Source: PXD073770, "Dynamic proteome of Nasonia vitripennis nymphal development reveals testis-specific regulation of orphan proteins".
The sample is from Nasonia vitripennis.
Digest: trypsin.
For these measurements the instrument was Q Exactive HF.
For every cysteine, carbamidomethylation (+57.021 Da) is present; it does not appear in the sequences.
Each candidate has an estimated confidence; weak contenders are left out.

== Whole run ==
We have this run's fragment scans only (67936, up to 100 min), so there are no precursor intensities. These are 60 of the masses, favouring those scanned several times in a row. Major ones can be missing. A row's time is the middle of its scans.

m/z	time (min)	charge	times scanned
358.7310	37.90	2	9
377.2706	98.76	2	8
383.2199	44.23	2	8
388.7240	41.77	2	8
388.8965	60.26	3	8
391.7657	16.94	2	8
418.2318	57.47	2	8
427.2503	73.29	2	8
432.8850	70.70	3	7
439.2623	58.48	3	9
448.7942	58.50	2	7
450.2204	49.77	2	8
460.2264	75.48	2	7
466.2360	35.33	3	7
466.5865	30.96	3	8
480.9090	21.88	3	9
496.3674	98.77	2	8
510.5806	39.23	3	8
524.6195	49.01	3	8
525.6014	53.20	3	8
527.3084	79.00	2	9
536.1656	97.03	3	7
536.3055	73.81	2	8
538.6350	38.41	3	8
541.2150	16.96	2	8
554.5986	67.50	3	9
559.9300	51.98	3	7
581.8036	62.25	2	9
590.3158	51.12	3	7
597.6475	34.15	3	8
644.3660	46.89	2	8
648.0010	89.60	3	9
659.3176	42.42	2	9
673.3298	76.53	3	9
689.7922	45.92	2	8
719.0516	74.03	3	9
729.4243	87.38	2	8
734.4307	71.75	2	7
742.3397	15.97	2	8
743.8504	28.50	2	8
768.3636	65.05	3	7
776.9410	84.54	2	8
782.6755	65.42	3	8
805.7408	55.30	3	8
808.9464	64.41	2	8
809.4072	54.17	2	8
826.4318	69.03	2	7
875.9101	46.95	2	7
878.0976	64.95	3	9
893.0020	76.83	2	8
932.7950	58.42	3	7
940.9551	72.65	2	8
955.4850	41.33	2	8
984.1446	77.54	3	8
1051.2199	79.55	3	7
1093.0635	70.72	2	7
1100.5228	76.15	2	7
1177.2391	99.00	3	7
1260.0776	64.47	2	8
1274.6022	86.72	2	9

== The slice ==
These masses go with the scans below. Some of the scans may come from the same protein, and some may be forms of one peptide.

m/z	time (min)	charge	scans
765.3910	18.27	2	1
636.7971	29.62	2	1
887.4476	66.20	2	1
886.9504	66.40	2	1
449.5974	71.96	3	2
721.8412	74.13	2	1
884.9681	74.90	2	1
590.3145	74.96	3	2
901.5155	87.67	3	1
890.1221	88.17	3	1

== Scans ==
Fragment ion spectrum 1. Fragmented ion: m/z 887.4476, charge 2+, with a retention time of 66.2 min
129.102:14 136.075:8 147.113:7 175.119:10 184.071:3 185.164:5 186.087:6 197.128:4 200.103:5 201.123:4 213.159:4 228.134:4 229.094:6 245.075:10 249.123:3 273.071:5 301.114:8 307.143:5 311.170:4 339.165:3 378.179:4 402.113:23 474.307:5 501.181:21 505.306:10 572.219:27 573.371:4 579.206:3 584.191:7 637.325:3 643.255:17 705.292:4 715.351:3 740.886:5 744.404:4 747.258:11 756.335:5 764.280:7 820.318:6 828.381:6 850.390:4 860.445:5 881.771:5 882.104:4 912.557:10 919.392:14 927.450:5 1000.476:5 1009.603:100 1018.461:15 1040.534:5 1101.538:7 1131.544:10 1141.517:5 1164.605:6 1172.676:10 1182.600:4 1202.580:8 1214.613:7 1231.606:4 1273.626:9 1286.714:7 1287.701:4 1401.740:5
Sequence: GQDADNYPPLEVTVVR picked at isotope +1 [99%]
From: Protein-serine/threonine kinase (100122108, A0A7M7GDV0)
Annotation:
| m/z | ion |
|---|---|
| 1009.603 | y9 |
| 747.258 | b7-NH3 |
| 1172.676 | y10 |
| 175.119 | y1 |
| 912.557 | y8 |
| 505.306 | y9(2+) |
| 136.075 | Y immonium |
| 301.114 | b3 |
| 1286.714 | y11 |
| 584.191 | b6-NH3 |
| 764.280 | b7 |
| 186.087 | b2 |
| 1401.740 | y12 |
| 474.307 | y4 |
| 573.371 | y5 |

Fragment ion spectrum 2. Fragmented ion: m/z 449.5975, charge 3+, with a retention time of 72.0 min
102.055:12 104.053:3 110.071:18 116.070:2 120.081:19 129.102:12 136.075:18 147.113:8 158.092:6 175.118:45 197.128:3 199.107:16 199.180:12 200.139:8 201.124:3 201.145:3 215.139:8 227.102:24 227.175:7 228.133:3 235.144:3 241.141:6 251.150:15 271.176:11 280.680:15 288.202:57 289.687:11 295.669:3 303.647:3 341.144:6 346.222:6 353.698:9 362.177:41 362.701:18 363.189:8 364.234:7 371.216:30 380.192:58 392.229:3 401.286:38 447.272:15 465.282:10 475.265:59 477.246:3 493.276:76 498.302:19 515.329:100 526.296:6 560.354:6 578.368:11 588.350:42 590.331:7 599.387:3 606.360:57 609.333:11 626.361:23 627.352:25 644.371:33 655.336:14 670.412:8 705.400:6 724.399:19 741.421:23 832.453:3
Sequence: EIHLLPENLLR [99%]
From: Protein-serine/threonine kinase (100122108, A0A7M7GDV0)
Annotation:
| m/z | ion |
|---|---|
| 515.329 | y4 |
| 493.276 | b4 |
| 475.265 | b4-H2O |
| 380.192 | b3 |
| 606.360 | b5 |
| 288.202 | y2 |
| 175.118 | y1 |
| 588.350 | b5-H2O |
| 362.177 | b3-H2O |
| 401.286 | y3 |
| 644.371 | y5 |
| 371.216 | y6(2+) |
| 227.102 | internal-PE |
| 741.421 | y6 |
| 626.361 | y5-H2O |
| 724.399 | y6-NH3 |
| 498.302 | y4-NH3 |
| 362.701 | y6-NH3(2+) |
| 110.071 | H immonium |
| 199.107 | internal-PE-CO |
| 251.150 | internal-IH |
| 102.055 | a1 |
| 199.180 | internal-LL-CO |
| 271.176 | y2-NH3 |
| 578.368 | a5 |
| 465.282 | a4 |
| 215.139 | a2 |
| 200.139 | internal-NL-CO |
| 227.175 | internal-LL |
| 364.234 | internal-IHL |
| 158.092 | y1-NH3 |
| 341.144 | internal-PEN |
| 228.133 | internal-NL |
| 832.453 | b7 |
| 201.145 | y3(2+) |

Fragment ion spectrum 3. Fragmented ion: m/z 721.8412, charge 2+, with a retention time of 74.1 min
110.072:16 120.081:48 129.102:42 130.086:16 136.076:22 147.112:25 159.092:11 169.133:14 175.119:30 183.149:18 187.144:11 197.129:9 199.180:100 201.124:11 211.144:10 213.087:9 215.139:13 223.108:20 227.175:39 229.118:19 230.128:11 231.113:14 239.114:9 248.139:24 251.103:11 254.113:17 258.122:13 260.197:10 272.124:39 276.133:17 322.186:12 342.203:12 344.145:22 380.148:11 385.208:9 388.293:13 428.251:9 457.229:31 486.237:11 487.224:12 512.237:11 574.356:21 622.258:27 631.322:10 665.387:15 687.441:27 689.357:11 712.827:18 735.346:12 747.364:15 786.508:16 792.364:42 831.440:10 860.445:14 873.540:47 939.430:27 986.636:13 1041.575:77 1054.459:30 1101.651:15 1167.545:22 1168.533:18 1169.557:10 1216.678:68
Sequence: QFIDFGLSACER [99%]
From: Protein-serine/threonine kinase (100122108, A0A7M7GDV0)
Annotation:
| m/z | ion |
|---|---|
| 120.081 | F immonium |
| 792.364 | y7 |
| 1054.459 | y9 |
| 175.119 | y1 |
| 622.258 | y5 |
| 939.430 | y8 |
| 248.139 | a2 |
| 1167.545 | y10 |
| 712.827 | precursor-H2O(2+) |
| 276.133 | b2 |
| 258.122 | b2-H2O |
| 735.346 | y6 |
| 486.237 | b4-H2O |
Probably co-isolated: IIDDLSVIADKLK (2+), giving y1 147.112, b2 227.175, y2 260.197, b3 342.203, y3 388.293, b4 457.229, y5 574.356, y6 687.441, y7 786.508, y8 873.540, y10 1101.651, y11 1216.678

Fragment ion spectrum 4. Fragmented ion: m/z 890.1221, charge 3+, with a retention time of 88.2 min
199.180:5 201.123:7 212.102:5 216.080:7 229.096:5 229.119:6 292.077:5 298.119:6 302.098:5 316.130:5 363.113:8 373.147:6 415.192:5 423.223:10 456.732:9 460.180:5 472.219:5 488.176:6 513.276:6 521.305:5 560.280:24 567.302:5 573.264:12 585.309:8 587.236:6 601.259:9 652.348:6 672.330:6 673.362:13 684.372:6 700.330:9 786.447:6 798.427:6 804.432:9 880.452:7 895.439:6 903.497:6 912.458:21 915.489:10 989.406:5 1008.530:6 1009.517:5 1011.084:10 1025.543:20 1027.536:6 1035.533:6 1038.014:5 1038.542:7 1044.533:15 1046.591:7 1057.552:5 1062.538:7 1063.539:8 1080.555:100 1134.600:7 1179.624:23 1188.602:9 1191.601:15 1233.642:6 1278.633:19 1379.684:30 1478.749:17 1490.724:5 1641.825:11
Sequence: MPSVGIVNNLYVTSFEEIIHFEK picked at isotope +2 [95%]
From: Protein-serine/threonine kinase (100122108, A0A7M7GDV0)
Annotation:
| m/z | ion |
|---|---|
| 1379.684 | y11 |
| 560.280 | y4 |
| 912.458 | b9 |
| 1025.543 | b10 |
| 1278.633 | y10 |
| 1478.749 | y12 |
| 1044.533 | y8 |
| 1191.601 | y9 |
| 673.362 | y5 |
| 1641.825 | y13 |
| 423.223 | y3 |
| 915.489 | y7 |
| 1188.602 | b11 |
| 585.309 | b6 |
| 201.123 | internal-VT |
| 786.447 | y6 |
| 684.372 | b7 |
| 298.119 | b3-H2O |
| 895.439 | b9-NH3 |
| 316.130 | b3 |
| 567.302 | b6-H2O |
| 472.219 | b5 |

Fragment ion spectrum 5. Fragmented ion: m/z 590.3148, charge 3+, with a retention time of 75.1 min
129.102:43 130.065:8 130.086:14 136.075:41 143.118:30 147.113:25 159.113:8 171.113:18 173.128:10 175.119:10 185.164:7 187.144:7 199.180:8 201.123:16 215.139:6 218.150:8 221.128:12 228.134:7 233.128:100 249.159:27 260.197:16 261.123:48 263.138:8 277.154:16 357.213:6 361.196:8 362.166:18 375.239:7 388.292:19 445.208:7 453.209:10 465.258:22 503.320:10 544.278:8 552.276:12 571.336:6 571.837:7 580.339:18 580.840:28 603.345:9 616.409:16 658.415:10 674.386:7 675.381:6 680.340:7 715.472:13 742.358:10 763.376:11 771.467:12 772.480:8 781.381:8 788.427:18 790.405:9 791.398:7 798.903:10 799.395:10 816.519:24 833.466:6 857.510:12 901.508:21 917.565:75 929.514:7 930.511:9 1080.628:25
Sequence: HTDVVQTMAQGVLELK [90%]
From: Protein-serine/threonine kinase (100122108, A0A7M7GDV0)
Annotation:
| m/z | ion |
|---|---|
| 129.102 | y1-H2O |
| 147.113 | y1 |
| 260.197 | y2 |
| 130.086 | y1-NH3 |
| 857.510 | y8 |
| 552.276 | b5 |
| 763.376 | b7-H2O |
| 658.415 | y6 |
| 453.209 | b4 |
| 781.381 | b7 |
| 680.340 | b6 |
Probably co-isolated: LYLNALDSLR (2+), giving y1 175.119, b2 277.154, y5 603.345, y6 674.386, y7 788.427, y8 901.508

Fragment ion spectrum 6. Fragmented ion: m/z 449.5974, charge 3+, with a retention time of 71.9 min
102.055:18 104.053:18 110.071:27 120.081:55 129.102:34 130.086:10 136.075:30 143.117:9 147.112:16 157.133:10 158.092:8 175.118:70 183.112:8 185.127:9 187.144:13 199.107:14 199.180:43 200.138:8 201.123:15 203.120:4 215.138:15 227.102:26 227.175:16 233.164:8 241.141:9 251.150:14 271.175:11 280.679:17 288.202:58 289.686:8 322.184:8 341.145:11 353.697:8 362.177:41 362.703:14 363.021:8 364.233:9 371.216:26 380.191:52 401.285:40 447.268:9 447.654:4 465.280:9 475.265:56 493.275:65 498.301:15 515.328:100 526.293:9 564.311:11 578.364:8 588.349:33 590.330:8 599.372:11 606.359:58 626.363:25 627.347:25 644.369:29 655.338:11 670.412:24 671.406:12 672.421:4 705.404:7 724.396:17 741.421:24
The same precursor as scan 2 and at about the same time. Recurring here: that scan's b5, y1, y2, y3, y4, y5, y6 and y6(2+).
Sequence: EIHLLPENLLR [99%]
From: Protein-serine/threonine kinase (100122108, A0A7M7GDV0)
Annotation:
| m/z | ion |
|---|---|
| 515.328 | y4 |
| 175.118 | y1 |
| 493.275 | b4 |
| 288.202 | y2 |
| 606.359 | b5 |
| 475.265 | b4-H2O |
| 380.191 | b3 |
| 199.180 | internal-LL-CO |
| 362.177 | b3-H2O |
| 401.285 | y3 |
| 588.349 | b5-H2O |
| 644.369 | y5 |
| 110.071 | H immonium |
| 371.216 | y6(2+) |
| 227.102 | internal-PE |
| 627.347 | y5-NH3 |
| 626.363 | y5-H2O |
| 741.421 | y6 |
| 102.055 | a1 |
| 724.396 | y6-NH3 |
| 227.175 | internal-LL |
| 498.301 | y4-NH3 |
| 215.138 | a2 |
| 199.107 | internal-PE-CO |
| 251.150 | internal-IH |
| 362.703 | y6-NH3(2+) |
| 271.175 | y2-NH3 |
| 341.145 | internal-PEN |
| 465.280 | a4 |
| 364.233 | internal-IHL |
| 158.092 | y1-NH3 |
| 578.364 | a5 |

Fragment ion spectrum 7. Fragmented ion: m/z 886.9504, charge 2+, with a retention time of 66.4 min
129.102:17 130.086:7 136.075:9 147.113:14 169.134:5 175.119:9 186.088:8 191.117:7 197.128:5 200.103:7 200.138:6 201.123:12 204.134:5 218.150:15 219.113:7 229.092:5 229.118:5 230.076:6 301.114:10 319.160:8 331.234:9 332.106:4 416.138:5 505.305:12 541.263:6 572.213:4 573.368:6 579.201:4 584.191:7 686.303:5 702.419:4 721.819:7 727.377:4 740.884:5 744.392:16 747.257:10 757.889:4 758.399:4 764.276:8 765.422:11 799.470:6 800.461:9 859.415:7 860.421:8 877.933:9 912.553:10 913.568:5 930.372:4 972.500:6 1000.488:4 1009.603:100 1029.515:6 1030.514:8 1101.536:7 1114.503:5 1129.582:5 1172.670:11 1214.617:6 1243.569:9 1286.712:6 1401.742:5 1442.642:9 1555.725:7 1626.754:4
Sequence: GQDADNYPPLEVTVVR [90%]
From: Protein-serine/threonine kinase (100122108, A0A7M7GDV0)
Annotation:
| m/z | ion |
|---|---|
| 1009.603 | y9 |
| 505.305 | y9(2+) |
| 201.123 | internal-VT |
| 1172.670 | y10 |
| 912.553 | y8 |
| 747.257 | b7-NH3 |
| 301.114 | b3 |
| 877.933 | precursor-H2O(2+) |
| 175.119 | y1 |
| 136.075 | Y immonium |
| 764.276 | b7 |
| 186.088 | b2 |
| 584.191 | b6-NH3 |
| 573.368 | y5 |
| 1286.712 | y11 |
| 230.076 | internal-DN |
| 1401.742 | y12 |
| 229.118 | internal-EV |
| 416.138 | internal-DADN |
| 702.419 | y6 |

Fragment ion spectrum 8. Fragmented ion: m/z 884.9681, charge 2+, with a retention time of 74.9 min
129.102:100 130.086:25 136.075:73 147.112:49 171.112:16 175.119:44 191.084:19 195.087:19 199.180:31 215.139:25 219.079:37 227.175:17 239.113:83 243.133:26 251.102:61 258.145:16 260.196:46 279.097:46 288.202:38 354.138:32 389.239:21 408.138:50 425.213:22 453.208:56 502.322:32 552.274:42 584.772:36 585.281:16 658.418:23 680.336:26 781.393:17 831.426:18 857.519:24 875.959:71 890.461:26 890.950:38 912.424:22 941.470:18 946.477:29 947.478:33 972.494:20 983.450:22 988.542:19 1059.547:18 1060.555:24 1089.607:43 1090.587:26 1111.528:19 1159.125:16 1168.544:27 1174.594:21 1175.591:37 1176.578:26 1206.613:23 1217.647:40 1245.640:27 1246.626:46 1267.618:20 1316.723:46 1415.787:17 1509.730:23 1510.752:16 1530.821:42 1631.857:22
Same neutral mass as scan 5, at another charge and at about the same time. Shared peaks include that scan's b4, b5, b6, b7, y1, y2, y6 and y8.
Sequence: HTDVVQTMAQGVLELK [99%]
From: Protein-serine/threonine kinase (100122108, A0A7M7GDV0)
Annotation:
| m/z | ion |
|---|---|
| 129.102 | y1-H2O |
| 239.113 | b2 |
| 875.959 | precursor-H2O(2+) |
| 453.208 | b4 |
| 147.112 | y1 |
| 260.196 | y2 |
| 1316.723 | y12 |
| 1089.607 | y10 |
| 552.274 | b5 |
| 1530.821 | y14 |
| 1217.647 | y11 |
| 584.772 | b11(2+) |
| 502.322 | y4 |
| 354.138 | b3 |
| 1168.544 | b11 |
| 680.336 | b6 |
| 243.133 | internal-LE |
| 215.139 | internal-LE-CO |
| 130.086 | y1-NH3 |
| 857.519 | y8 |
| 658.418 | y6 |
| 1509.730 | b14 |
| 912.424 | b8 |
| 425.213 | a4 |
| 1631.857 | y15 |
| 983.450 | b9 |
| 389.239 | y3 |
| 1267.618 | b12 |
| 988.542 | y9 |
| 1111.528 | b10 |
| 781.393 | b7 |
| 1415.787 | y13 |

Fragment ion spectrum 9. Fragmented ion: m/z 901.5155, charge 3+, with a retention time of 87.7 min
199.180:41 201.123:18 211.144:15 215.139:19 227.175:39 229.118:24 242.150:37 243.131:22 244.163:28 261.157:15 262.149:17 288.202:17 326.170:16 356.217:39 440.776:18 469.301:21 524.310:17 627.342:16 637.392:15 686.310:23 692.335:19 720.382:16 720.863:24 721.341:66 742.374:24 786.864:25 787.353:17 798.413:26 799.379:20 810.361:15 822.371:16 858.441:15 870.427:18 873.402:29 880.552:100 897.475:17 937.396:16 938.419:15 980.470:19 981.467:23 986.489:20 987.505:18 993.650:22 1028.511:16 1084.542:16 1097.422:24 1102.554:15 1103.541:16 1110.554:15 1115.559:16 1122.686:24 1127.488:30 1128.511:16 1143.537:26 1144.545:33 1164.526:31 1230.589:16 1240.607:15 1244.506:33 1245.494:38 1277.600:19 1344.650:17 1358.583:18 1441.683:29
Sequence: ILELLDDKPLDSNLELPIVVDLPK picked at isotope +1 [85%]
From: Galectin (A0A7M7QFC1)
Annotation:
| m/z | ion |
|---|---|
| 880.552 | y8 |
| 199.180 | a2 |
| 356.217 | b3 |
| 227.175 | b2 |
| 244.163 | y2 |
| 1122.686 | y10 |
| 993.650 | y9 |
| 469.301 | b4 |
| 440.776 | y8(2+) |
| 524.310 | internal-PIVVD |
| 326.170 | internal-PLD |
| 637.392 | internal-PIVVDL |

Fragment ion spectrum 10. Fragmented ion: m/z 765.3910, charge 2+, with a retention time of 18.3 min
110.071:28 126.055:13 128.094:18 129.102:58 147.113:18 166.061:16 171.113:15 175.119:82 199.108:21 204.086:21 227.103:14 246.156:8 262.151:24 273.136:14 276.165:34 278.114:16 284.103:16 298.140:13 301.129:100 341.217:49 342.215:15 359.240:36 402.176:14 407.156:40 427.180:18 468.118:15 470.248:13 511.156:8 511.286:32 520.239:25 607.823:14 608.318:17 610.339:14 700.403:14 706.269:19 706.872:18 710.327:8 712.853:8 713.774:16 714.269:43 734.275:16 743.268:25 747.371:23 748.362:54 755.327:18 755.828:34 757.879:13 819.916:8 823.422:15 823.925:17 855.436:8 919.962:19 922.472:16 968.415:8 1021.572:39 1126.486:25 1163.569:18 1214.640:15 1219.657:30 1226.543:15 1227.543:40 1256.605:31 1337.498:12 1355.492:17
Sequence: unknown

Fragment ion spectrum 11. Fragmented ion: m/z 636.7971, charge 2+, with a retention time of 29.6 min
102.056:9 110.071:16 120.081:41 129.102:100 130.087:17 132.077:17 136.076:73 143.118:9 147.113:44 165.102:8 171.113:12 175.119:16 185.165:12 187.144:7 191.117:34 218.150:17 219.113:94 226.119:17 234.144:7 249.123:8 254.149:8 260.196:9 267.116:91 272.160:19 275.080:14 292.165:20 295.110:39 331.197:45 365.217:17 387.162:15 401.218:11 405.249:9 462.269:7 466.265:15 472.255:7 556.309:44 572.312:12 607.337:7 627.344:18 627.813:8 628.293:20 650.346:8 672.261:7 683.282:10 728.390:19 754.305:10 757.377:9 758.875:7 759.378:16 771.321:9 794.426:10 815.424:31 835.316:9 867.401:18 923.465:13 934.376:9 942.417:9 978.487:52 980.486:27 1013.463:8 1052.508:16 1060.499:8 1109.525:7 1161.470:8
Sequence: YMYSTAPQPSK [99%]
From: Protein-serine/threonine kinase (100122108, A0A7M7GDV0)
Annotation:
| m/z | ion |
|---|---|
| 129.102 | y1-H2O |
| 267.116 | a2 |
| 136.076 | Y immonium |
| 978.487 | y9 |
| 331.197 | y3 |
| 556.309 | y5 |
| 147.113 | y1 |
| 295.110 | b2 |
| 815.424 | y8 |
| 728.390 | y7 |
| 627.344 | y6 |
| 130.087 | y1-NH3 |
| 1109.525 | y10 |
| 234.144 | y2 |

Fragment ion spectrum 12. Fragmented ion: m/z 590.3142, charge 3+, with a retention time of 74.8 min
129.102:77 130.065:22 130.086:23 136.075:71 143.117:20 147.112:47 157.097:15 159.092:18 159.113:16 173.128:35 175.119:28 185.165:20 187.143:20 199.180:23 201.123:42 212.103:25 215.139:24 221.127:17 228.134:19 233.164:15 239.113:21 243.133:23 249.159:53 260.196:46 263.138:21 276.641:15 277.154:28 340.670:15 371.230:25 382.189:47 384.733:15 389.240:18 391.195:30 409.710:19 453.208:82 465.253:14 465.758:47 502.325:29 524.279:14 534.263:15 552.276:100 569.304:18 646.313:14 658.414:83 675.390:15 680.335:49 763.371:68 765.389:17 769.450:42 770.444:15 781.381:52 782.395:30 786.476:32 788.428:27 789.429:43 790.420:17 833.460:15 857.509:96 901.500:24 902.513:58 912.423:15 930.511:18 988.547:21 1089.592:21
The same neutral mass as scan 8, at another charge and at about the same time. The peaks in common include scan 8's y1, y2, y3, y4, y6, y8, y9 and y10.
Sequence: HTDVVQTMAQGVLELK [99%]
From: Protein-serine/threonine kinase (100122108, A0A7M7GDV0)
Annotation:
| m/z | ion |
|---|---|
| 552.276 | b5 |
| 857.509 | y8 |
| 658.414 | y6 |
| 453.208 | b4 |
| 129.102 | y1-H2O |
| 763.371 | b7-H2O |
| 781.381 | b7 |
| 680.335 | b6 |
| 147.112 | y1 |
| 382.189 | b7-H2O(2+) |
| 260.196 | y2 |
| 769.450 | y7-NH3 |
| 786.476 | y7 |
| 391.195 | b7(2+) |
| 502.325 | y4 |
| 371.230 | y3-H2O |
| 215.139 | internal-LE-CO |
| 243.133 | internal-LE |
| 130.086 | y1-NH3 |
| 239.113 | b2 |
| 988.547 | y9 |
| 1089.592 | y10 |
| 228.134 | internal-VQ |
| 389.240 | y3 |
| 340.670 | b6(2+) |
| 534.263 | b5-H2O |
| 912.423 | b8 |
| 384.733 | y7-H2O(2+) |
| 157.097 | internal-GV |
| 276.641 | b5(2+) |
| 524.279 | a5 |

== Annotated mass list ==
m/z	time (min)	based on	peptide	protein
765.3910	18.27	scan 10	unlabelled	-
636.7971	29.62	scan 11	YMYSTAPQPSK	Protein-serine/threonine kinase (A0A7M7GDV0)
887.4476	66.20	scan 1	GQDADNYPPLEVTVVR picked at isotope +1	Protein-serine/threonine kinase (A0A7M7GDV0)
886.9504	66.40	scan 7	GQDADNYPPLEVTVVR	Protein-serine/threonine kinase (A0A7M7GDV0)
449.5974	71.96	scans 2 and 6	EIHLLPENLLR	Protein-serine/threonine kinase (A0A7M7GDV0)
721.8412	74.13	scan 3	QFIDFGLSACER	Protein-serine/threonine kinase (A0A7M7GDV0)
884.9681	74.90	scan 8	HTDVVQTMAQGVLELK	Protein-serine/threonine kinase (A0A7M7GDV0)
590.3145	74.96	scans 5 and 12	HTDVVQTMAQGVLELK	Protein-serine/threonine kinase (A0A7M7GDV0)
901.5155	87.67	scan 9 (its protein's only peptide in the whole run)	ILELLDDKPLDSNLELPIVVDLPK picked at isotope +1	Galectin (A0A7M7QFC1) (rests on one peptide)
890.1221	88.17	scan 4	MPSVGIVNNLYVTSFEEIIHFEK picked at isotope +2	Protein-serine/threonine kinase (A0A7M7GDV0)

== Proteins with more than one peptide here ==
- Scans 1, 2, 3, 4, 5, 6, 7, 8, 11 and 12: 6 peptides of Protein-serine/threonine kinase (100122108, A0A7M7GDV0). These scans cover residues 30-41, 61-94, 116-131, 257-272 and 299-309 of its 417 residues.